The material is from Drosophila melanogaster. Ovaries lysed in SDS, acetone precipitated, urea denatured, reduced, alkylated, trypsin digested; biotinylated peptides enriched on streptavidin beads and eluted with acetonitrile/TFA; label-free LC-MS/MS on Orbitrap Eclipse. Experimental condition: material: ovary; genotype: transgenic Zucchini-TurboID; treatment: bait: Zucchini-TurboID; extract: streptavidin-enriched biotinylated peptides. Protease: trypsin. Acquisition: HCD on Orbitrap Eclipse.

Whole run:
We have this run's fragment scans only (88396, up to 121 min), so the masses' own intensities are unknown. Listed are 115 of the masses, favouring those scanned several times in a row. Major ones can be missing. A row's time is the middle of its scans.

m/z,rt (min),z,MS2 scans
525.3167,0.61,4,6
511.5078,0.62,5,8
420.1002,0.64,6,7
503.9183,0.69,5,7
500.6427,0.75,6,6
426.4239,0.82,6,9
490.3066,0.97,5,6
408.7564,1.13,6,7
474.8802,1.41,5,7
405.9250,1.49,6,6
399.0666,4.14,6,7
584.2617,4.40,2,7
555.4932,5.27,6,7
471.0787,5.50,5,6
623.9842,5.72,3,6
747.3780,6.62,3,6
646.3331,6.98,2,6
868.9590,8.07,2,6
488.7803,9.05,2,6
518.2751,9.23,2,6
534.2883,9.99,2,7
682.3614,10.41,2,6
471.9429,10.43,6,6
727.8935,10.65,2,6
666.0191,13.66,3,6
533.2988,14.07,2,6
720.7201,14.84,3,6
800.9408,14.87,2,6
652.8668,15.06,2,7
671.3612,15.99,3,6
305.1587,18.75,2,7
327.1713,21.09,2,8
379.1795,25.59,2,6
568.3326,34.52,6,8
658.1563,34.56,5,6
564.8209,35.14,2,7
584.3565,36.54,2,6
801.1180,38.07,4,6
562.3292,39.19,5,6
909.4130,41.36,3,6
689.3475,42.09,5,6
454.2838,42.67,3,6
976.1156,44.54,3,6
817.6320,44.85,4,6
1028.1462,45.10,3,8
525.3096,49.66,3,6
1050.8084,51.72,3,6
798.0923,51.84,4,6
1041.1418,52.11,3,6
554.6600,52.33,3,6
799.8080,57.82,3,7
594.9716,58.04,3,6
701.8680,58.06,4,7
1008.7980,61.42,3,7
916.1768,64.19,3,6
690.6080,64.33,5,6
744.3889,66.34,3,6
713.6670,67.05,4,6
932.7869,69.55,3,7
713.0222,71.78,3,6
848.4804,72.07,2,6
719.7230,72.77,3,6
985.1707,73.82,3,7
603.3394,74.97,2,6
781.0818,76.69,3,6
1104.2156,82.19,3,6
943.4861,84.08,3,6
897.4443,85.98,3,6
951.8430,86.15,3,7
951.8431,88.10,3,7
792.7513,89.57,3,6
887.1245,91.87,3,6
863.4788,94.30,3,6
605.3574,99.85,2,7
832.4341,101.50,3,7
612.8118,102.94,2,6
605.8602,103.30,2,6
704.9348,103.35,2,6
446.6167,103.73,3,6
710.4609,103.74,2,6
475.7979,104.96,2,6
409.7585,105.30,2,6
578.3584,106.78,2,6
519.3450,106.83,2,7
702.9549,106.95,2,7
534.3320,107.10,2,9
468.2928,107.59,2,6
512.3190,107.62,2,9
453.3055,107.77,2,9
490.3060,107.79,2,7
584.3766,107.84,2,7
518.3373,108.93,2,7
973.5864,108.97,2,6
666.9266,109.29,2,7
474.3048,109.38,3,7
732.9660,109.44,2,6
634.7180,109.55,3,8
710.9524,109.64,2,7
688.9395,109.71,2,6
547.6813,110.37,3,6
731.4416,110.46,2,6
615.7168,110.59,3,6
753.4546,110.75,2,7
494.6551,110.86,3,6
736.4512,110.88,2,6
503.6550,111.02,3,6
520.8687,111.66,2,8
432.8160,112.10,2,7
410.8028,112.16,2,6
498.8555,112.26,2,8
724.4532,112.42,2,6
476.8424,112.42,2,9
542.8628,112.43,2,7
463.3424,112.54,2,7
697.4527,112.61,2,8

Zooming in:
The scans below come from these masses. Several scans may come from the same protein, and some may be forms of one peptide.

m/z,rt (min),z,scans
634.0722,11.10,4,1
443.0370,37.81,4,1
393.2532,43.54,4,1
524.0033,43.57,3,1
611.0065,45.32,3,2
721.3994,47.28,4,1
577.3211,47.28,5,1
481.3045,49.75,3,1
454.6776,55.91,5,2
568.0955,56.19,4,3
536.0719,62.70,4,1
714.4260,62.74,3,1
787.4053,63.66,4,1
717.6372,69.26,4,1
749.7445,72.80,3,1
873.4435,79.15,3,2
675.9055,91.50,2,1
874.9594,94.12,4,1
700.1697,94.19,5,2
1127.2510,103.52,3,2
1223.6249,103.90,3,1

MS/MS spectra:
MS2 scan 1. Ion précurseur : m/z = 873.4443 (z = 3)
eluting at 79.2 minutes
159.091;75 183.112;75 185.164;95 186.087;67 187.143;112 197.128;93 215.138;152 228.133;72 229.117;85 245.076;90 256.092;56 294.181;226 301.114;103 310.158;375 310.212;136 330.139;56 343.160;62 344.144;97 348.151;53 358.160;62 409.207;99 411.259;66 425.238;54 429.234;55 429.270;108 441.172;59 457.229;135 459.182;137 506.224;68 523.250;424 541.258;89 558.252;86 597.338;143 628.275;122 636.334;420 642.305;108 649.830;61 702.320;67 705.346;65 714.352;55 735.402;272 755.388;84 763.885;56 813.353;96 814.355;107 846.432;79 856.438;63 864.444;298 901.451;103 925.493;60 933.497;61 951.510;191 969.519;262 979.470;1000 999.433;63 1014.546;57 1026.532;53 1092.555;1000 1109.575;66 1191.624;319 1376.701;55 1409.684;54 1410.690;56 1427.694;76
Peak assignments: 159.091 -> immonium W, 186.087 -> internal-GQ, 187.143 -> a2, 197.128 -> b2-18, 215.138 -> b2, 228.133 -> internal-QV, 229.117 -> internal-ID, 245.076 -> internal-DE, 294.181 -> y2, 301.114 -> internal-DGQ, 310.158 -> y5-17^2, 310.212 -> b3-18, 343.160 -> internal-IND, 344.144 -> internal-DEV, 358.160 -> internal-IDE, 409.207 -> y3, 411.259 -> b4-18, 429.270 -> b4, 457.229 -> internal-VIDE, 506.224 -> y4-17, 523.250 -> y4, 541.258 -> internal-WK(+226.08), 597.338 -> b5-18, 628.275 -> internal-K(+226.08)GTD, 636.334 -> y5, 642.305 -> internal-TWK(+226.08), 705.346 -> b11-18^2, 714.352 -> b11^2, 735.402 -> y6, 755.388 -> internal-LTWK(+226.08), 763.885 -> b12^2, 846.432 -> y7-18, 864.444 -> y7, 951.510 -> b6-18, 969.519 -> b6, 979.470 -> y8, 1092.555 -> y9, 1109.575 -> b8-18, 1191.624 -> y10, 1376.701 -> y12, 1409.684 -> b11-18, 1410.690 -> b11-18 iso1, 1427.694 -> b11
Top hit: LTLTWK(+226.08)GTDGQVIDEVINDFK (prob. 0.90)
Source protein: Isocitrate dehydrogenase [NADP] (Idh, B7Z0E0)

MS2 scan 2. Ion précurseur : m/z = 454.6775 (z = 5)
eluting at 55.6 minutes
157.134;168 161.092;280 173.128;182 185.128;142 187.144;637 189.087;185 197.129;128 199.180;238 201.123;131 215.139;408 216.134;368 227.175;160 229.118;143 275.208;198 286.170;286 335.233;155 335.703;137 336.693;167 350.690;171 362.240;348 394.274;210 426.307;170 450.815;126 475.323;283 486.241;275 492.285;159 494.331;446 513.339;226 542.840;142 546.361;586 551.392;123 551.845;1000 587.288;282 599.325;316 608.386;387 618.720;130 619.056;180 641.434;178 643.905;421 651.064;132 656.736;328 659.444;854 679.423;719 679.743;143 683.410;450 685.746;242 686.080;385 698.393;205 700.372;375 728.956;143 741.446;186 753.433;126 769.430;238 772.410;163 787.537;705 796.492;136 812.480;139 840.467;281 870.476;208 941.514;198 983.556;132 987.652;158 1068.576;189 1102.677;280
Peak assignments: 157.134 -> internal-AL-28, 161.092 -> internal-TS-28, 173.128 -> internal-SI-28, 185.128 -> internal-AL, 187.144 -> a2, 189.087 -> internal-TS, 197.129 -> b2-18, 201.123 -> internal-SI, 215.139 -> b2, 216.134 -> internal-SK, 229.118 -> internal-LD, 275.208 -> y2, 350.690 -> b6^2, 362.240 -> y3, 394.274 -> y7^2, 426.307 -> internal-IKLA, 450.815 -> y8^2, 475.323 -> y4, 486.241 -> internal-SNQR, 492.285 -> b9^2, 494.331 -> y9^2, 542.840 -> y10-18^2, 546.361 -> y5, 551.845 -> y10^2, 608.386 -> y11^2, 618.720 -> y17^3, 619.056 -> y17^3 iso1, 641.434 -> y6-18, 643.905 -> y12^2, 656.736 -> y18^3, 659.444 -> y6, 679.423 -> y13^2, 685.746 -> y19^3, 686.080 -> y19^3 iso1, 700.372 -> b6, 728.956 -> y14^2, 787.537 -> y7, 983.556 -> b9, 987.652 -> y9, 1102.677 -> y10
Top hit: ITSNQRIVAALDSIKLALSKK (prob. 0.99)
Source protein: Phosphoglycerate kinase (Pgk, Q01604)

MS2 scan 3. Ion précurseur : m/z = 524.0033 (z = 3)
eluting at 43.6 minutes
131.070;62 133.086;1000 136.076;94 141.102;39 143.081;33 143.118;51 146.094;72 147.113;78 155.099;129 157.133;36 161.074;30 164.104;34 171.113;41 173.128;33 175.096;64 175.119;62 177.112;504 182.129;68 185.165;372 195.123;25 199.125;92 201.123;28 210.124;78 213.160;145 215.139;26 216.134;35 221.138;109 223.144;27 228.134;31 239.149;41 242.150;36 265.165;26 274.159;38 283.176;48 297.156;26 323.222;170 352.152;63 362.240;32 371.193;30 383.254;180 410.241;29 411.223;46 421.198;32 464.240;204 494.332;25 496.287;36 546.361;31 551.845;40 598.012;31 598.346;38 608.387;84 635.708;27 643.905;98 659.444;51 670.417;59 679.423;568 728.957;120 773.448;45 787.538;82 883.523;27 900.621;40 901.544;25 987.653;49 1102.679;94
Relative to scan 2, this peptide measures about 699.36 Da lighter. The peaks in common include scan 2's y9, y9^2, y10, y10^2, y11^2, y12^2, y13^2 and y14^2.
Peak assignments: 147.113 -> y1, 185.165 -> a2, 213.160 -> b2, 242.150 -> internal-VAA, 362.240 -> y3, 371.193 -> internal-AALD, 494.332 -> y9^2, 546.361 -> y5, 551.845 -> y10^2, 608.387 -> y11^2, 643.905 -> y12^2, 659.444 -> y6, 670.417 -> y13-18^2, 679.423 -> y13^2, 728.957 -> y14^2, 787.538 -> y7, 900.621 -> y8, 987.653 -> y9, 1102.679 -> y10
Top hit: IVAALDSIKLALSKK (prob. 0.99)
Source protein: Phosphoglycerate kinase (Pgk, Q01604)

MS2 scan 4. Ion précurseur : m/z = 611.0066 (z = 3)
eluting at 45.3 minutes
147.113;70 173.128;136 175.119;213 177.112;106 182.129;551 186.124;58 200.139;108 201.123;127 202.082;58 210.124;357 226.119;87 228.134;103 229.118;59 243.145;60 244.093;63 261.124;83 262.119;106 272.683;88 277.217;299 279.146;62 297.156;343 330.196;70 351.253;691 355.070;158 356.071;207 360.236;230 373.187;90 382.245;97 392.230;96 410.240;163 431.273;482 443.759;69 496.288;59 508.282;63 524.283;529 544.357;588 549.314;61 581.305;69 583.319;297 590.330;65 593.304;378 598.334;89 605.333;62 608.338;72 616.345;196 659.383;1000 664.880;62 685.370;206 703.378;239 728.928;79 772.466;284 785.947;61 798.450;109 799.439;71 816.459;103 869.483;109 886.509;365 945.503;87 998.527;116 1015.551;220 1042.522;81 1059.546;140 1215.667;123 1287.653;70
Peak assignments: 173.128 -> internal-LS-28, 175.119 -> y1, 186.124 -> internal-GK, 200.139 -> internal-NL-28, 201.123 -> internal-LS, 228.134 -> internal-NL, 229.118 -> internal-LD, 243.145 -> internal-NK, 244.093 -> internal-EN, 261.124 -> b2, 262.119 -> internal-FN, 272.683 -> y5^2, 330.196 -> y6^2, 360.236 -> y3, 431.273 -> y4, 443.759 -> y8^2, 508.282 -> y9^2, 544.357 -> y5, 598.334 -> b5-18, 605.333 -> precursor-17^3, 608.338 -> y11^2, 616.345 -> b5, 659.383 -> y6, 664.880 -> y12^2, 685.370 -> b6-18, 703.378 -> b6, 728.928 -> y13^2, 772.466 -> y7, 785.947 -> y14^2, 798.450 -> b7-18, 799.439 -> b7-17, 816.459 -> b7, 869.483 -> y8-17, 886.509 -> y8, 945.503 -> b8, 998.527 -> y9-17, 1015.551 -> y9, 1042.522 -> b9-17, 1059.546 -> b9, 1215.667 -> y11, 1287.653 -> b11
Top hit: (+42.01)-AFNKLSIENLDLAGKR (prob. 0.99)
Source protein: Phosphoglycerate kinase (Pgk, Q01604)

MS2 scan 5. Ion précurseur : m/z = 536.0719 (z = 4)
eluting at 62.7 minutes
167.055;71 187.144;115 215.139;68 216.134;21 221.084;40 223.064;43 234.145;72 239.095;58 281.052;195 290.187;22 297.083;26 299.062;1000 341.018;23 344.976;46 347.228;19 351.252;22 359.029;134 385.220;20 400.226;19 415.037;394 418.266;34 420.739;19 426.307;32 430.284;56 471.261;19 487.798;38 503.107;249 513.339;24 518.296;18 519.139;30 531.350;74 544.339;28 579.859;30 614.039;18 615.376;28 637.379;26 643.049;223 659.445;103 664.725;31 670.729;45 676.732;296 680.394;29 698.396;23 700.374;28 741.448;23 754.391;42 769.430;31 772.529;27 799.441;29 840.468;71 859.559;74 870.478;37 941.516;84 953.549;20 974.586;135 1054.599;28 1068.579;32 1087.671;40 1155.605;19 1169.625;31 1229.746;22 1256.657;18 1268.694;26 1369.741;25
Relative to scan 2, the neutral mass is about 128.09 Da lighter. Recurring here: that scan's b2 and b6. Moved by the same mass: scan 2's y3 to 234.145 (y2 here), y4 to 347.228 (y3 here), y5 to 418.266 (y4 here), y6 to 531.350 (y5 here), y7 to 659.445 (y6 here).
Peak assignments: 187.144 -> a2, 215.139 -> b2, 216.134 -> y2-18, 234.145 -> y2, 347.228 -> y3, 418.266 -> y4, 426.307 -> internal-IKLA, 430.284 -> y8^2, 487.798 -> y9^2, 513.339 -> y5-18, 531.350 -> y5, 544.339 -> y10^2, 579.859 -> y11^2, 614.039 -> y17^3, 615.376 -> y12^2, 643.049 -> y18^3, 659.445 -> y6, 676.732 -> y19^3, 700.374 -> b6, 772.529 -> y7, 859.559 -> y8, 974.586 -> y9, 1054.599 -> b10, 1087.671 -> y10, 1229.746 -> y12, 1369.741 -> b13
Top hit: ITSNQRIVAALDSIKLALSK (prob. 0.98)
Source protein: Phosphoglycerate kinase (Pgk, Q01604)

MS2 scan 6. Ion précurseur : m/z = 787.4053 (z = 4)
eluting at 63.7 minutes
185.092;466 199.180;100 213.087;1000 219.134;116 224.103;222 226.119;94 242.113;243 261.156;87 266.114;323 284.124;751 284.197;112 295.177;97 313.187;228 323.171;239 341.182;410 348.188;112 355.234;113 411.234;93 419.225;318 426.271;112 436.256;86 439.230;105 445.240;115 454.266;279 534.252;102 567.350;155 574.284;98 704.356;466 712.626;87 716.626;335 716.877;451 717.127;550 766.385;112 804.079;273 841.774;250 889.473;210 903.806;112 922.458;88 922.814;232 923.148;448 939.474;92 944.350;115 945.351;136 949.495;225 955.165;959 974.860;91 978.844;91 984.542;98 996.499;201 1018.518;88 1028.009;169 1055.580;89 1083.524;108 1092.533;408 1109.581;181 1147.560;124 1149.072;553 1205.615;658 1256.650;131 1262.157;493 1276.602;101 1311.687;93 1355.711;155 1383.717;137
Peak assignments: 185.092 -> a2, 213.087 -> b2, 224.103 -> internal-PGS-18, 226.119 -> internal-APG, 242.113 -> internal-PGS, 261.156 -> y3, 266.114 -> b3-18, 284.124 -> b3, 323.171 -> internal-PAPG, 341.182 -> internal-PGSV, 348.188 -> y4, 419.225 -> y5, 445.240 -> y10^2, 454.266 -> internal-PGSVI, 534.252 -> y6, 567.350 -> internal-PGSVIL, 574.284 -> y12^2, 704.356 -> y8, 716.626 -> y27^4, 716.877 -> y27^4 iso1, 717.127 -> y27^4 iso2, 766.385 -> y21^3, 804.079 -> y22^3, 841.774 -> y23^3, 889.473 -> y10, 903.806 -> y25^3, 922.814 -> y26^3, 923.148 -> y26^3 iso1, 955.165 -> y27^3, 978.844 -> y28^3, 1018.518 -> y11, 1028.009 -> y19^2, 1083.524 -> y20-18^2, 1092.533 -> y20^2, 1147.560 -> y12, 1149.072 -> y21^2, 1205.615 -> y22^2, 1262.157 -> y23^2, 1276.602 -> y13, 1311.687 -> y24^2, 1383.717 -> y26^2
Top hit: DPAPGSVILLENVRFYVEEEGKGLDASGGK (prob. 0.99)
Source protein: Phosphoglycerate kinase (Pgk, Q01604)

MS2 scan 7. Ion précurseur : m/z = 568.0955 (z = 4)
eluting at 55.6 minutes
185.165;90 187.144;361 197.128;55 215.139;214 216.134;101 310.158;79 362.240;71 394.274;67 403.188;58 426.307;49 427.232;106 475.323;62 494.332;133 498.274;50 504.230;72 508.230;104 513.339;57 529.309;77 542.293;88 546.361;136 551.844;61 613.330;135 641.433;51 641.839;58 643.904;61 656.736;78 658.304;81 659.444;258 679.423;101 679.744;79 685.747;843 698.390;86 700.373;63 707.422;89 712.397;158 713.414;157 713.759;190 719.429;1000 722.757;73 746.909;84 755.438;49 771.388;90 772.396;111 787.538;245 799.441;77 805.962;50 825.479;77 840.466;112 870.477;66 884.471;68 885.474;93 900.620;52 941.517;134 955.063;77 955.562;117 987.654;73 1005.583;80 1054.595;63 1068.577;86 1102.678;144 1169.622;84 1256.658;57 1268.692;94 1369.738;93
The same neutral mass as scan 2, at another charge and at about the same time. Recurring here: scan 2's y9, y9^2, y10, y10^2, y12^2, y13^2, y18^3 and y19^3.
Peak assignments: 187.144 -> a2, 197.128 -> b2-18, 215.139 -> b2, 216.134 -> internal-SK, 362.240 -> y3, 394.274 -> y7^2, 426.307 -> internal-IKLA, 475.323 -> y4, 494.332 -> y9^2, 546.361 -> y5, 551.844 -> y10^2, 641.433 -> y6-18, 643.904 -> y12^2, 656.736 -> y18^3, 659.444 -> y6, 679.423 -> y13^2, 685.747 -> y19^3, 700.373 -> b6, 719.429 -> y20^3, 787.538 -> y7, 805.962 -> b15^2, 900.620 -> y8, 987.654 -> y9, 1054.595 -> b10, 1102.678 -> y10, 1369.738 -> b13
Top hit: ITSNQRIVAALDSIKLALSKK (prob. 0.99)
Source protein: Phosphoglycerate kinase (Pgk, Q01604)

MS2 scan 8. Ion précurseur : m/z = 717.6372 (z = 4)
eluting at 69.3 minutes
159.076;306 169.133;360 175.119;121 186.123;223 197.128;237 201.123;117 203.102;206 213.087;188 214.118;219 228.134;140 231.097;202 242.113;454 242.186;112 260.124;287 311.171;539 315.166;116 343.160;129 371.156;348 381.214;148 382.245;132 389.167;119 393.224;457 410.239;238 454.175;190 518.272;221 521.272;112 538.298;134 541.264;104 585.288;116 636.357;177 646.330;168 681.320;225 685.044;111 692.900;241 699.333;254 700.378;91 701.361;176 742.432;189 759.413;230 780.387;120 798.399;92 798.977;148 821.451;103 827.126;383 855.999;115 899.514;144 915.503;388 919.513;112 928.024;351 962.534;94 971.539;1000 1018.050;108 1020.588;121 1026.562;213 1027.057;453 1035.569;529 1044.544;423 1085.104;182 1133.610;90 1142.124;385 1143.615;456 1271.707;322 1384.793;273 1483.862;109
Peak assignments: 159.076 -> b2, 169.133 -> internal-PV-28, 186.123 -> internal-VN-28, 197.128 -> internal-PV, 203.102 -> internal-TE-28, 213.087 -> internal-TE-18, 214.118 -> internal-VN, 228.134 -> internal-VQ, 231.097 -> internal-TE, 242.113 -> b3-18, 242.186 -> internal-IK, 260.124 -> b3, 311.171 -> internal-PVN, 315.166 -> internal-VQS, 371.156 -> b4-18, 381.214 -> y3, 389.167 -> b4, 410.239 -> internal-PVNV, 518.272 -> y4, 538.298 -> internal-PVNVQ, 585.288 -> b6, 636.357 -> y11^2, 646.330 -> y5, 681.320 -> b7-18, 692.900 -> y12^2, 699.333 -> b7, 742.432 -> y13^2, 759.413 -> y6, 780.387 -> b8-18, 798.399 -> b8, 798.977 -> y14^2, 827.126 -> y23^3, 855.999 -> y15^2, 899.514 -> y16^2, 915.503 -> y8, 919.513 -> y17-17^2, 928.024 -> y17^2, 962.534 -> y18-18^2, 971.539 -> y18^2, 1026.562 -> y19-18^2, 1027.057 -> y19-17^2, 1035.569 -> y19^2, 1044.544 -> y9, 1085.104 -> y20^2, 1133.610 -> y21-17^2, 1142.124 -> y21^2, 1143.615 -> y10, 1271.707 -> y11, 1384.793 -> y12, 1483.862 -> y13
Top hit: SATEPVNVQSGSNLVIKVEGVLQHFSK (prob. 0.99)
Source protein: Integrator complex subunit 7 (defl, Q9VT41)

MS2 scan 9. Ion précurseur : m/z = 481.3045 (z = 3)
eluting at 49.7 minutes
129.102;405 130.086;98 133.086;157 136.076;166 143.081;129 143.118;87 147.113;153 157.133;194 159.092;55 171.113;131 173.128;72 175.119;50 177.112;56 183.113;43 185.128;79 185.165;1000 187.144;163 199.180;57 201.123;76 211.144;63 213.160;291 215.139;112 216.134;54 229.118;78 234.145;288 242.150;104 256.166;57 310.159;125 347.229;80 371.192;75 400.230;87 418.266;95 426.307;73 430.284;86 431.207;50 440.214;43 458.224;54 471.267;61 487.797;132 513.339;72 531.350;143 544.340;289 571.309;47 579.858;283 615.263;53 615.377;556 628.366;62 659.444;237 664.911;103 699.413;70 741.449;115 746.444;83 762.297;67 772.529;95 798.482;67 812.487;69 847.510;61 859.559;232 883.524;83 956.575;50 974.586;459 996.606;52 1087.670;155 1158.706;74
Compared with scan 3, this peptide measures about 128.10 Da lighter. Shared peaks include that scan's b2 and y1. Moved by the same mass: scan 3's y3 to 234.145 (y2 here), y5 to 418.266 (y4 here), y6 to 531.350 (y5 here), y7 to 659.444 (y6 here), y8 to 772.529 (y7 here).
Peak assignments: 129.102 -> y1-18, 130.086 -> y1-17, 143.081 -> internal-AA, 143.118 -> internal-VA-28, 147.113 -> y1, 157.133 -> internal-AL-28, 171.113 -> internal-VA, 185.128 -> internal-AL, 185.165 -> a2, 201.123 -> y4-17^2, 213.160 -> b2, 216.134 -> y2-18, 229.118 -> internal-LD, 234.145 -> y2, 242.150 -> internal-VAA, 256.166 -> internal-AAL, 347.229 -> y3, 371.192 -> internal-AALD, 418.266 -> y4, 426.307 -> internal-IKLA, 430.284 -> y8^2, 487.797 -> y9^2, 513.339 -> y5-18, 531.350 -> y5, 544.340 -> y10^2, 579.858 -> y11^2, 615.377 -> y12^2, 659.444 -> y6, 664.911 -> y13^2, 772.529 -> y7, 859.559 -> y8, 956.575 -> y9-18, 974.586 -> y9, 1087.670 -> y10, 1158.706 -> y11
Top hit: IVAALDSIKLALSK (prob. 0.99)
Source protein: Phosphoglycerate kinase (Pgk, Q01604)

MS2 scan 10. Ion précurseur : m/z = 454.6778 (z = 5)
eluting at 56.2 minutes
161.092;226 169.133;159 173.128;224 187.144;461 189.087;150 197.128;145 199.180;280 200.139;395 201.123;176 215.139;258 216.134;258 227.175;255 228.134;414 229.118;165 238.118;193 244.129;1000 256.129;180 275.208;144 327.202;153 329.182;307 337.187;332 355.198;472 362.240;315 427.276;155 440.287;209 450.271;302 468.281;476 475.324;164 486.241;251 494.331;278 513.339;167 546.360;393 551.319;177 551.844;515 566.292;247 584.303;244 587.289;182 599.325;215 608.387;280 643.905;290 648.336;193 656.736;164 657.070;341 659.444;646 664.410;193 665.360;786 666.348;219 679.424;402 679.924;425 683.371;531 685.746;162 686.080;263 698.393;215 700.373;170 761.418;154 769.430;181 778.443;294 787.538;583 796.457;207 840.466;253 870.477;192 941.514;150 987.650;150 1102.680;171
The same neutral mass as scan 7, in a different charge state. Shared peaks include that scan's y9, y9^2, y10, y10^2, y12^2, y13^2, y18^3 and y19^3.
Peak assignments: 187.144 -> a2, 197.128 -> b2-18, 215.139 -> b2, 275.208 -> y2, 362.240 -> y3, 475.324 -> y4, 486.241 -> internal-SNQR, 494.331 -> y9^2, 546.360 -> y5, 551.844 -> y10^2, 608.387 -> y11^2, 643.905 -> y12^2, 656.736 -> y18^3, 657.070 -> y18^3 iso1, 659.444 -> y6, 679.424 -> y13^2, 679.924 -> y13^2 iso1, 685.746 -> y19^3, 686.080 -> y19^3 iso1, 700.373 -> b6, 787.538 -> y7, 987.650 -> y9, 1102.680 -> y10
Top hit: ITSNQRIVAALDSIKLALSKK (prob. 0.99)
Source protein: Phosphoglycerate kinase (Pgk, Q01604)

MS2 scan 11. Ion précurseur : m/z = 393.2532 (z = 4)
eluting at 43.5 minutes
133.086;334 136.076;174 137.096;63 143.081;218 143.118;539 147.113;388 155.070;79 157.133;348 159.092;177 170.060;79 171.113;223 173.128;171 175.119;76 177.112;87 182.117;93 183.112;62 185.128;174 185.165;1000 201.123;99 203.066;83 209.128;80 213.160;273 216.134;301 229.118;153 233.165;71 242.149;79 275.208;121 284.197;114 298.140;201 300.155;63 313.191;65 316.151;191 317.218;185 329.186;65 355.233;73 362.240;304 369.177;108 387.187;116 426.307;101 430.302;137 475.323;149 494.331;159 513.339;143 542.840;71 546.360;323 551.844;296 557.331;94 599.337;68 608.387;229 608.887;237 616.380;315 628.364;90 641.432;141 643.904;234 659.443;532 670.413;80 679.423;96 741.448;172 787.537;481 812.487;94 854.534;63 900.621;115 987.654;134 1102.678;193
Same neutral mass as scan 3, at another charge and at about the same time. Recurring here: that scan's y8, y9, y9^2, y10, y10^2, y11^2, y12^2 and y13^2.
Peak assignments: 143.081 -> internal-AA, 143.118 -> internal-VA-28, 147.113 -> y1, 157.133 -> internal-AL-28, 171.113 -> internal-VA, 173.128 -> internal-SI-28, 183.112 -> internal-SI-18, 185.128 -> internal-AL, 185.165 -> a2, 201.123 -> internal-SI, 203.066 -> internal-DS, 213.160 -> b2, 216.134 -> internal-SK, 229.118 -> internal-LD, 242.149 -> internal-VAA, 275.208 -> y2, 284.197 -> b3, 298.140 -> internal-LDS-18, 300.155 -> internal-ALD, 316.151 -> internal-LDS, 355.233 -> b4, 362.240 -> y3, 387.187 -> internal-ALDS, 426.307 -> internal-IKLA, 475.323 -> y4, 494.331 -> y9^2, 542.840 -> y10-18^2, 546.360 -> y5, 551.844 -> y10^2, 608.387 -> y11^2, 608.887 -> y11^2 iso1, 641.432 -> y6-18, 643.904 -> y12^2, 659.443 -> y6, 670.413 -> y13-18^2, 679.423 -> y13^2, 787.537 -> y7, 900.621 -> y8, 987.654 -> y9, 1102.678 -> y10
Top hit: IVAALDSIKLALSKK (prob. 0.99)
Source protein: Phosphoglycerate kinase (Pgk, Q01604)

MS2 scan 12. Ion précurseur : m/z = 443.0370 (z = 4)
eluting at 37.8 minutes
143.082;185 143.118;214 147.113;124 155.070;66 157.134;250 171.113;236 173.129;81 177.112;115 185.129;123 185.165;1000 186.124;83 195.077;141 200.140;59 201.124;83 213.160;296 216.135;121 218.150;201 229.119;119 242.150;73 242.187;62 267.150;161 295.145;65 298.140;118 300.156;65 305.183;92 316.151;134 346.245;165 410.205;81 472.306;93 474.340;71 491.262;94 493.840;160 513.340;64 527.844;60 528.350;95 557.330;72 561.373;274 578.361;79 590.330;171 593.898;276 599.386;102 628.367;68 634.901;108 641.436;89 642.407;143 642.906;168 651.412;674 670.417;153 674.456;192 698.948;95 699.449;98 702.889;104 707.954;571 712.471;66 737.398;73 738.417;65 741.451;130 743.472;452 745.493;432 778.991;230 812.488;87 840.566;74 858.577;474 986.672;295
Relative to scan 3, the neutral mass is about 199.13 Da heavier. The peaks in common include that scan's b2 and y1. Shifted by that mass, divided by the ion's charge: scan 3's y3 to 561.373 (y5 here), y5 to 745.493 (y7 here), y6 to 858.577 (y8 here), y7 to 986.672 (y9 here), y9^2 to 593.898 (y11^2 here).
Peak assignments: 143.082 -> internal-AA, 143.118 -> internal-VA-28, 147.113 -> y1, 157.134 -> internal-AL-28, 171.113 -> internal-VA, 185.129 -> internal-AL, 185.165 -> a2, 200.140 -> y2-18, 201.124 -> y2-17, 213.160 -> b2, 216.135 -> internal-SK, 218.150 -> y2, 229.119 -> internal-LD, 242.150 -> internal-VAA, 242.187 -> internal-IK, 298.140 -> internal-LDS-18, 300.156 -> internal-ALD, 316.151 -> internal-LDS, 346.245 -> y3, 472.306 -> y13^3, 474.340 -> y4, 493.840 -> y9^2, 561.373 -> y5, 593.898 -> y11^2, 642.407 -> y12-18^2, 642.906 -> y12-18^2 iso1, 651.412 -> y12^2, 674.456 -> y6, 698.948 -> y13-18^2, 699.449 -> y13-18^2 iso1, 707.954 -> y13^2, 743.472 -> y14^2, 745.493 -> y7, 778.991 -> y15^2, 840.566 -> y8-18, 858.577 -> y8, 986.672 -> y9
Top hit: IVAALDSIKLALSKKAK (prob. 0.99)
Source protein: Phosphoglycerate kinase (Pgk, Q01604)

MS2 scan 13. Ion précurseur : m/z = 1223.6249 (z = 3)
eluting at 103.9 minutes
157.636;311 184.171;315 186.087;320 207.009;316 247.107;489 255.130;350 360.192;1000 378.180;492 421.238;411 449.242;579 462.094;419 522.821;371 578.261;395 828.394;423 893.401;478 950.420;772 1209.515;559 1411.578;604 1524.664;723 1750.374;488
Peak assignments: 186.087 -> internal-GQ, 247.107 -> b2-18, 360.192 -> b3-18, 378.180 -> y3, 449.242 -> b4, 578.261 -> y5, 893.401 -> y8, 950.420 -> y9, 1209.515 -> y11, 1411.578 -> y13, 1524.664 -> y14
Top hit: YTLAPVAAELKTLLGQDVIFLSDC(+57.02)VGSEVEAAC(+57.02)K picked at isotope +1 (prob. 0.60)
Source protein: Phosphoglycerate kinase (Pgk, Q01604), if the peptide is right

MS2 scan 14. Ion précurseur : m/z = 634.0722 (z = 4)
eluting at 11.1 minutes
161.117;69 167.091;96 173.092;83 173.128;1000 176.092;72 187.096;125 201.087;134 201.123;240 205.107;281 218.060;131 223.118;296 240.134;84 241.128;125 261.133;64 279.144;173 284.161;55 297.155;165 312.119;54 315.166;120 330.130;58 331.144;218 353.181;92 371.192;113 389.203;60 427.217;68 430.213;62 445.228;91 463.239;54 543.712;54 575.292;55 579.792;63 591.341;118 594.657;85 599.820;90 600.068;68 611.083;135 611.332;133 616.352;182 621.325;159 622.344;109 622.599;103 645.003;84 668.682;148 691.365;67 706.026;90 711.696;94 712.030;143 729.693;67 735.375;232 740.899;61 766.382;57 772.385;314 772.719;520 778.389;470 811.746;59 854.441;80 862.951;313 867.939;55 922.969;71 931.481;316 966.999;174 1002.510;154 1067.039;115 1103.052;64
Peak assignments: 173.092 -> internal-EA-28, 173.128 -> a2, 201.087 -> internal-EA, 201.123 -> b2, 312.119 -> internal-EAE-18, 315.166 -> y3-17, 330.130 -> internal-EAE, 621.325 -> y15^3, 645.003 -> y16^3, 668.682 -> y17^3, 711.696 -> y18^3, 712.030 -> y18^3 iso1, 735.375 -> y19^3, 778.389 -> y20^3, 854.441 -> y14-17^2, 862.951 -> y14^2, 922.969 -> y15-17^2, 931.481 -> y15^2, 966.999 -> y16^2, 1002.510 -> y17^2, 1067.039 -> y18^2
Top hit: TVEAEAAHGTVTRHFRFYQQGK (prob. 0.90)
Source protein: Isocitrate dehydrogenase [NADP] (Idh, B7Z0E0)

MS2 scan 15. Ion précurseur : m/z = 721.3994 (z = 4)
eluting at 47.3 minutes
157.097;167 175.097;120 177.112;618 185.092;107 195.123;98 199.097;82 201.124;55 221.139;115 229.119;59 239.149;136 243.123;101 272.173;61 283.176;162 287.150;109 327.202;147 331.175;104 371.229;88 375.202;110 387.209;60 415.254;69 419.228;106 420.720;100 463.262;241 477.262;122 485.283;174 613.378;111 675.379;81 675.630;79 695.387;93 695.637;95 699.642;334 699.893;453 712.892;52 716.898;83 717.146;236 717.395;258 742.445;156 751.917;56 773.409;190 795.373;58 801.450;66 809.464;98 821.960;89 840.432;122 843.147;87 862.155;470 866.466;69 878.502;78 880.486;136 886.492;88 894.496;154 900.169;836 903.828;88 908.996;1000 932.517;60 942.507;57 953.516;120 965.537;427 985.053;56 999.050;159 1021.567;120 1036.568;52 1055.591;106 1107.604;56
Peak assignments: 157.097 -> a2, 185.092 -> b2, 201.124 -> internal-TV, 272.173 -> y2, 387.209 -> y6^2, 420.720 -> b8^2, 477.262 -> b9^2, 485.283 -> y4, 613.378 -> y5, 675.379 -> y24^4, 675.630 -> y24^4 iso1, 699.642 -> y25^4, 699.893 -> y25^4 iso1, 716.898 -> precursor-18^4, 717.146 -> precursor-17^4, 717.395 -> precursor-17^4 iso1, 751.917 -> y12^2, 773.409 -> y6, 801.450 -> y13^2, 809.464 -> y21^3, 840.432 -> b8, 843.147 -> y22^3, 862.155 -> y23^3, 880.486 -> y15^2, 886.492 -> y7, 900.169 -> y24^3, 908.996 -> y16^2, 932.517 -> y25^3, 942.507 -> b18^2, 953.516 -> b9, 965.537 -> y17^2, 999.050 -> b19^2, 1055.591 -> b20^2
Top hit: SPNGTIRNILGGTVFREAIIC(+57.02)KNVPR (prob. 0.99)
Source protein: Isocitrate dehydrogenase [NADP] (Idh, B7Z0E0)

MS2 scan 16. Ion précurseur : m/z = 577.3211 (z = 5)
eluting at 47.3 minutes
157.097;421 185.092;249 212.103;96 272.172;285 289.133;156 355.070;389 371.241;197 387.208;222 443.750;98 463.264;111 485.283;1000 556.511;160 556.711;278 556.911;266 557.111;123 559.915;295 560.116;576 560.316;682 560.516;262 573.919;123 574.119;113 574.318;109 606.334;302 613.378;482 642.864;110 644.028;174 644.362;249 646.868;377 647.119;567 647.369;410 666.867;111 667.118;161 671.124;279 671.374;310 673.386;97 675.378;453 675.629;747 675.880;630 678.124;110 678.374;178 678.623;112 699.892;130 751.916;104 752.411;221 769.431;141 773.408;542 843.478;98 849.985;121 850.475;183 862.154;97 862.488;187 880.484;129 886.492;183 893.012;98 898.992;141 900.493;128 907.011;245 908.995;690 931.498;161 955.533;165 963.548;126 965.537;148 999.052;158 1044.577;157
Same neutral mass as scan 15, at another charge and at about the same time. Shared peaks include scan 15's y6, y6^2, y7, y12^2, y15^2, y16^2, y17^2 and y23^3.
Peak assignments: 157.097 -> a2, 185.092 -> b2, 272.172 -> y2, 371.241 -> y3, 387.208 -> y6^2, 443.750 -> y7^2, 485.283 -> y4, 559.915 -> y25^5, 560.116 -> y25^5 iso1, 560.316 -> y25^5 iso2, 560.516 -> y25^5 iso3, 573.919 -> precursor-17^5, 574.119 -> precursor-17^5 iso1, 574.318 -> precursor-17^5 iso2, 606.334 -> y16^3, 613.378 -> y5, 644.028 -> y17^3, 644.362 -> y17^3 iso1, 751.916 -> y12^2, 773.408 -> y6, 862.154 -> y23^3, 862.488 -> y23^3 iso1, 880.484 -> y15^2, 886.492 -> y7, 908.995 -> y16^2, 965.537 -> y17^2, 999.052 -> b19^2
Top hit: SPNGTIRNILGGTVFREAIIC(+57.02)KNVPR (prob. 0.99)
Source protein: Isocitrate dehydrogenase [NADP] (Idh, B7Z0E0)

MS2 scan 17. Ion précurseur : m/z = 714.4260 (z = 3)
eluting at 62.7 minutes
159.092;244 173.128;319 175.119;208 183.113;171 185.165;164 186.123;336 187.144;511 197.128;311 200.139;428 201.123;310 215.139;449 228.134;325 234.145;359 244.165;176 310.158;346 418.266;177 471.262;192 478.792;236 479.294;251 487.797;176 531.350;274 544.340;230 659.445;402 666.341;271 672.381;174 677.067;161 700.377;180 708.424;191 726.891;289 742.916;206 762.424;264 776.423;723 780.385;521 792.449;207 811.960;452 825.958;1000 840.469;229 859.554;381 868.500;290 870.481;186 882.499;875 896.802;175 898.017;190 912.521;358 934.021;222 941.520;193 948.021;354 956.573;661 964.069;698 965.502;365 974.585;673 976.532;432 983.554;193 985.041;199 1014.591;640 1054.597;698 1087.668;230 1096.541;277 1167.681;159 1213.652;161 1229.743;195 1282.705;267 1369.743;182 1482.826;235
Same neutral mass as scan 5, in a different charge state and at about the same time. The peaks in common include that scan's y5, y6, y8, y9, y9^2, y10, y10^2 and y12.
Peak assignments: 187.144 -> a2, 197.128 -> b2-18, 201.123 -> y4-17^2, 215.139 -> b2, 234.145 -> y2, 418.266 -> y4, 478.792 -> y9-18^2, 479.294 -> y9-18^2 iso1, 487.797 -> y9^2, 531.350 -> y5, 544.340 -> y10^2, 659.445 -> y6, 672.381 -> a6, 700.377 -> b6, 708.424 -> precursor-18^3, 859.554 -> y8, 898.017 -> b17^2, 912.521 -> b8, 956.573 -> y9-18, 964.069 -> y18^2, 974.585 -> y9, 983.554 -> b9, 1014.591 -> y19^2, 1054.597 -> b10, 1087.668 -> y10, 1167.681 -> b11, 1229.743 -> y12, 1282.705 -> b12, 1369.743 -> b13, 1482.826 -> b14
Top hit: ITSNQRIVAALDSIKLALSK (prob. 0.99)
Source protein: Phosphoglycerate kinase (Pgk, Q01604)

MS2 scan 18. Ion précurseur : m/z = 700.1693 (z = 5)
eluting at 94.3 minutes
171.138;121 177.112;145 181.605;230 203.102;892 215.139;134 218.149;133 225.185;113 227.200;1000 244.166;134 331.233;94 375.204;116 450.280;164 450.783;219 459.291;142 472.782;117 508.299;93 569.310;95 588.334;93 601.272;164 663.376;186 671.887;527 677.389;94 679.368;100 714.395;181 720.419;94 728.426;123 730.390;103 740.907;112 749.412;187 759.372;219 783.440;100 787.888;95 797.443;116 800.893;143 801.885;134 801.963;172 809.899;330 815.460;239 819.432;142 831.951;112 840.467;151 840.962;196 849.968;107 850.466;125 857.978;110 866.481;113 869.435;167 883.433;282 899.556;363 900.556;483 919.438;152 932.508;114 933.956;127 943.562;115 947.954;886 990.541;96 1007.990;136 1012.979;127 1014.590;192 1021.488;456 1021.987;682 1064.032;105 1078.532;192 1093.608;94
Peak assignments: 218.149 -> y2, 331.233 -> y3, 375.204 -> internal-FIN, 459.291 -> y5, 588.334 -> y6, 663.376 -> y13-17^2, 671.887 -> y13^2, 728.426 -> y14^2, 759.372 -> b13^2, 797.443 -> y8-18, 800.893 -> b14-18^2, 801.963 -> y15^2, 809.899 -> b14^2, 815.460 -> y8, 857.978 -> y16-17^2, 866.481 -> y16^2, 883.433 -> b15^2, 943.562 -> y9, 947.954 -> b16^2, 990.541 -> y18^2, 1012.979 -> b17-17^2, 1014.590 -> y10, 1021.488 -> b17^2, 1021.987 -> b17^2 iso1
Top hit: GNINAVTRRDYQETFEFINTLAKNLEGALAK (prob. 0.90)
Source protein: Isocitrate dehydrogenase [NADP] (Idh, B7Z0E0)

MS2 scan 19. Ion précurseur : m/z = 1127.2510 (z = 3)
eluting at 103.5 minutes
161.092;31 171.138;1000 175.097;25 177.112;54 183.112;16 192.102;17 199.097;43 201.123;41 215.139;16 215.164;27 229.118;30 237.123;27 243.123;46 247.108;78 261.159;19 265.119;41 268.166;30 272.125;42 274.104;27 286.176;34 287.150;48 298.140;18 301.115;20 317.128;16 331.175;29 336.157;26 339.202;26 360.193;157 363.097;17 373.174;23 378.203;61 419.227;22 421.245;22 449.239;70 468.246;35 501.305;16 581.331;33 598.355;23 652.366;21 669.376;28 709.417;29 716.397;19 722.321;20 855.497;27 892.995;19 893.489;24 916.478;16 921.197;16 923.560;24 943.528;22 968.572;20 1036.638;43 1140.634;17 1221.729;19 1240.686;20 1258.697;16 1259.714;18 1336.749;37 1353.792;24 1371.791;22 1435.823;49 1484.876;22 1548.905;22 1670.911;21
Peak assignments: 161.092 -> y2, 237.123 -> a2, 247.108 -> b2-18, 265.119 -> b2, 268.166 -> internal-APV, 272.125 -> y3-18, 274.104 -> internal-GSE, 286.176 -> internal-TLA, 301.115 -> internal-GQD, 317.128 -> internal-C(+57.02)VG, 339.202 -> internal-APVA, 360.193 -> b3-18, 363.097 -> internal-SDC(+57.02), 373.174 -> internal-VGSE, 378.203 -> b3, 421.245 -> a4, 449.239 -> b4, 468.246 -> internal-PVAAE, 581.331 -> internal-PVAAEL, 716.397 -> b7, 892.995 -> b17^2, 916.478 -> b9, 1140.634 -> b11-17, 1240.686 -> b12-18, 1258.697 -> b12, 1371.791 -> b13, 1484.876 -> b14
Top hit: YTLAPVAAELKTLLGQDVIFLSDC(+57.02)VGSEVEAA (prob. 0.90)
Source protein: Phosphoglycerate kinase (Pgk, Q01604)

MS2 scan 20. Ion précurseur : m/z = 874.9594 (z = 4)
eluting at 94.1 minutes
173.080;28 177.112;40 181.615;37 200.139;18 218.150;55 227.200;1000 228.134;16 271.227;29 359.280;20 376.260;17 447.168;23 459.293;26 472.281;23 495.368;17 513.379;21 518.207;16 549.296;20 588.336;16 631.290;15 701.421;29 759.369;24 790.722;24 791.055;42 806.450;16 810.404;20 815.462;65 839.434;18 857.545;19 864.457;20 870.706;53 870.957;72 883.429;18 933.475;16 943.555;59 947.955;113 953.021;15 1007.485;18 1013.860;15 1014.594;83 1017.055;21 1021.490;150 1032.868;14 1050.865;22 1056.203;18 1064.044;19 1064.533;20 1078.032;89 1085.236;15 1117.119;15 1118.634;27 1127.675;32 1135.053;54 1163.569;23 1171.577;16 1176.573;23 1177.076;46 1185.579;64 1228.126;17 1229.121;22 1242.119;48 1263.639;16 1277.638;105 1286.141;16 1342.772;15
Same neutral mass as scan 18, at another charge and at about the same time. The peaks in common include that scan's b16^2, b17^2, y2, y5, y6, y8, y9 and y10.
Peak assignments: 200.139 -> y2-18, 218.150 -> y2, 228.134 -> internal-NI, 459.293 -> y5, 472.281 -> y9^2, 549.296 -> b10^2, 588.336 -> y6, 701.421 -> y7, 759.369 -> b13^2, 790.722 -> b20^3, 791.055 -> b20^3 iso1, 815.462 -> y8, 870.706 -> precursor-17^4, 870.957 -> precursor-17^4 iso1, 883.429 -> b15^2, 943.555 -> y9, 947.955 -> b16^2, 1014.594 -> y10, 1021.490 -> b17^2, 1056.203 -> b28^3, 1078.032 -> b18^2, 1127.675 -> y11, 1135.053 -> b19^2, 1176.573 -> b20-18^2, 1177.076 -> b20-18^2 iso1, 1185.579 -> b20^2, 1242.119 -> b21^2, 1277.638 -> b22^2, 1342.772 -> y13
Top hit: GNINAVTRRDYQETFEFINTLAKNLEGALAK (prob. 0.99)
Source protein: Isocitrate dehydrogenase [NADP] (Idh, B7Z0E0)

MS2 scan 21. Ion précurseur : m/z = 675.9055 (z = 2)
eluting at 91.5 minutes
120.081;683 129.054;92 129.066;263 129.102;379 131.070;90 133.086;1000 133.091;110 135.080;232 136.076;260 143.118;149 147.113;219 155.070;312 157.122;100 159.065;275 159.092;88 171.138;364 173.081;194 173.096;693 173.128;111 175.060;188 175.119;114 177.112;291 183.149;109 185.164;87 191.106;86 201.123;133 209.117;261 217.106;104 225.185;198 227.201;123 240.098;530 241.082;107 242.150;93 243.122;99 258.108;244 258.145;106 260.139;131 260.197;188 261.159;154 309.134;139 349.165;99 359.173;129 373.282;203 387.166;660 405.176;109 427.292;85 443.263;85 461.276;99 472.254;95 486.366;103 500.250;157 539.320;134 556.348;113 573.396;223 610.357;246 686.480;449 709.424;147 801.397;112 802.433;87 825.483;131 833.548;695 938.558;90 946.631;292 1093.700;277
Peak assignments: 120.081 -> immonium F, 129.102 -> y1-18, 147.113 -> y1, 240.098 -> b2-18, 241.082 -> b2-17, 258.108 -> b2, 260.197 -> y2, 373.282 -> y3, 387.166 -> b3-18, 405.176 -> b3, 427.292 -> internal-LSIL, 461.276 -> internal-LFLS, 486.366 -> y4, 500.250 -> b4-18, 573.396 -> y5, 686.480 -> y6, 833.548 -> y7, 946.631 -> y8, 1093.700 -> y9
Top hit: EQFLFLSILLK (prob. 0.99)
Source protein: Integrator complex subunit 7 (defl, Q9VT41)

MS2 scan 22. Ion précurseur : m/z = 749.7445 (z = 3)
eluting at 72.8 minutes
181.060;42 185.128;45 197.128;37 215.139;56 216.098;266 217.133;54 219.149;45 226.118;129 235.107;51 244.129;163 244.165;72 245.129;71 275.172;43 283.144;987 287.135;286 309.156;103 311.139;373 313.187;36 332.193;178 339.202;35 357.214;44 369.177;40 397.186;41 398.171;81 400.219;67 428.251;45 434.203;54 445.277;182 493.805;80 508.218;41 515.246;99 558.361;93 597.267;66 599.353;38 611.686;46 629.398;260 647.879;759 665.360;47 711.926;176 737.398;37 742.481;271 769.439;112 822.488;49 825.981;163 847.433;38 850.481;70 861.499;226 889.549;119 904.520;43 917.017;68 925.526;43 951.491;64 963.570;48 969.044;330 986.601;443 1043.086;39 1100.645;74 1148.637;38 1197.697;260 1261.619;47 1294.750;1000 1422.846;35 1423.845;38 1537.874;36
Peak assignments: 185.128 -> internal-AL, 216.098 -> internal-SQ, 217.133 -> internal-PF-28, 235.107 -> internal-FS, 244.129 -> internal-DK, 245.129 -> internal-PF, 275.172 -> y3, 283.144 -> a2, 287.135 -> internal-SQA, 309.156 -> internal-PPN, 311.139 -> b2, 313.187 -> internal-QAL, 332.193 -> y4, 357.214 -> internal-LDK, 398.171 -> b3, 400.219 -> internal-SQAL, 428.251 -> y5-17, 434.203 -> internal-FSQA, 445.277 -> y5, 493.805 -> y10^2, 508.218 -> b4-18, 558.361 -> y6, 597.267 -> b5, 599.353 -> y12^2, 629.398 -> y7, 647.879 -> y13^2, 711.926 -> y14^2, 742.481 -> y8, 769.439 -> y15^2, 825.981 -> y16^2, 861.499 -> y17^2, 889.549 -> y9, 917.017 -> y18-17^2, 925.526 -> y18^2, 969.044 -> y19^2, 986.601 -> y10, 1100.645 -> y11, 1197.697 -> y12, 1261.619 -> b11, 1294.750 -> y13, 1422.846 -> y14, 1423.845 -> y14 iso1, 1537.874 -> y15
Top hit: YFSQALDKPPNPFLAILGGAK (prob. 0.99)
Source protein: Phosphoglycerate kinase (Pgk, Q01604)

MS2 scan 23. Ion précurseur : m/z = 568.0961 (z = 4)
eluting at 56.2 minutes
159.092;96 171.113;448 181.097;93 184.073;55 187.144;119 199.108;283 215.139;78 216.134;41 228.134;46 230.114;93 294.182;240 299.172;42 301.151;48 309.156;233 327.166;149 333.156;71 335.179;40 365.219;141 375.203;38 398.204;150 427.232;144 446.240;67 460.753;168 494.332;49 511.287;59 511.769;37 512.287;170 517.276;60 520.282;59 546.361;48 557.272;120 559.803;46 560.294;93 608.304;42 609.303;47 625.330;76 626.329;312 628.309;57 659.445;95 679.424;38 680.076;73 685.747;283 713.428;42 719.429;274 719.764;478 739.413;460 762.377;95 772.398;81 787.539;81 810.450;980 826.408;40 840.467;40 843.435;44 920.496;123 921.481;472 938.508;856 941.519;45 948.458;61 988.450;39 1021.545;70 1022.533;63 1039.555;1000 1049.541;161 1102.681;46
The same precursor as scan 7. Recurring here: scan 7's y5, y6, y7, y9^2, y10, y13^2, y19^3 and y20^3.
Peak assignments: 187.144 -> a2, 215.139 -> b2, 398.204 -> b4-18, 494.332 -> y9^2, 546.361 -> y5, 659.445 -> y6, 679.424 -> y13^2, 685.747 -> y19^3, 719.429 -> y20^3, 719.764 -> y20^3 iso1, 787.539 -> y7, 1102.681 -> y10
Top hit: ITSNQRIVAALDSIKLALSKK (prob. 0.90)
Source protein: Phosphoglycerate kinase (Pgk, Q01604)

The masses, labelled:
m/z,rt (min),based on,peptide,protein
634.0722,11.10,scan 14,TVEAEAAHGTVTRHFRFYQQGK,Idh
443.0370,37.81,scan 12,IVAALDSIKLALSKKAK,Pgk
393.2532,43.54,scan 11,IVAALDSIKLALSKK,Pgk
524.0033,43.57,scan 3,IVAALDSIKLALSKK,Pgk
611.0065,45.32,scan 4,(+42.01)-AFNKLSIENLDLAGKR,Pgk
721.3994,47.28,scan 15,SPNGTIRNILGGTVFREAIIC(+57.02)KNVPR,Idh
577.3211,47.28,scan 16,SPNGTIRNILGGTVFREAIIC(+57.02)KNVPR,Idh
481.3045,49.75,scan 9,IVAALDSIKLALSK,Pgk
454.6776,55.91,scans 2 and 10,ITSNQRIVAALDSIKLALSKK,Pgk
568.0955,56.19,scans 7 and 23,ITSNQRIVAALDSIKLALSKK,Pgk
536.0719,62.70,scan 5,ITSNQRIVAALDSIKLALSK,Pgk
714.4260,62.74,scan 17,ITSNQRIVAALDSIKLALSK,Pgk
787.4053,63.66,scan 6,DPAPGSVILLENVRFYVEEEGKGLDASGGK,Pgk
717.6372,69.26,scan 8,SATEPVNVQSGSNLVIKVEGVLQHFSK,defl
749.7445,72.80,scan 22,YFSQALDKPPNPFLAILGGAK,Pgk
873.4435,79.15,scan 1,LTLTWK(+226.08)GTDGQVIDEVINDFK,Idh
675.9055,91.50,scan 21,EQFLFLSILLK,defl
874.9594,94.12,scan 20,GNINAVTRRDYQETFEFINTLAKNLEGALAK,Idh
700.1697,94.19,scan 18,GNINAVTRRDYQETFEFINTLAKNLEGALAK,Idh
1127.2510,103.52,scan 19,YTLAPVAAELKTLLGQDVIFLSDC(+57.02)VGSEVEAA,Pgk
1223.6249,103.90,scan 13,YTLAPVAAELKTLLGQDVIFLSDC(+57.02)VGSEVEAAC(+57.02)K picked at isotope +1 (uncertain),"Pgk, if the peptide is right"

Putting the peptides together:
- Scans 1, 14, 15, 16, 18 and 20: 4 peptides of Isocitrate dehydrogenase [NADP] (Idh, B7Z0E0). These scans cover residues 157-182, 215-235, 363-384 and 443-473 of its 479 residues.
- Scans 2, 3, 4, 5, 6, 7, 9, 10, 11, 12, 17, 19, 22 and 23: 9 peptides of Phosphoglycerate kinase (Pgk, Q01604). These scans cover residues 2-17, 33-55, 74-105, 108-137 and 194-214 of its 415 residues. Scan 13 may belong here too.
- Scans 8 and 21: 2 peptides of Integrator complex subunit 7 (defl, Q9VT41). These scans cover residues 309-319 and 857-883 of its 1001 residues.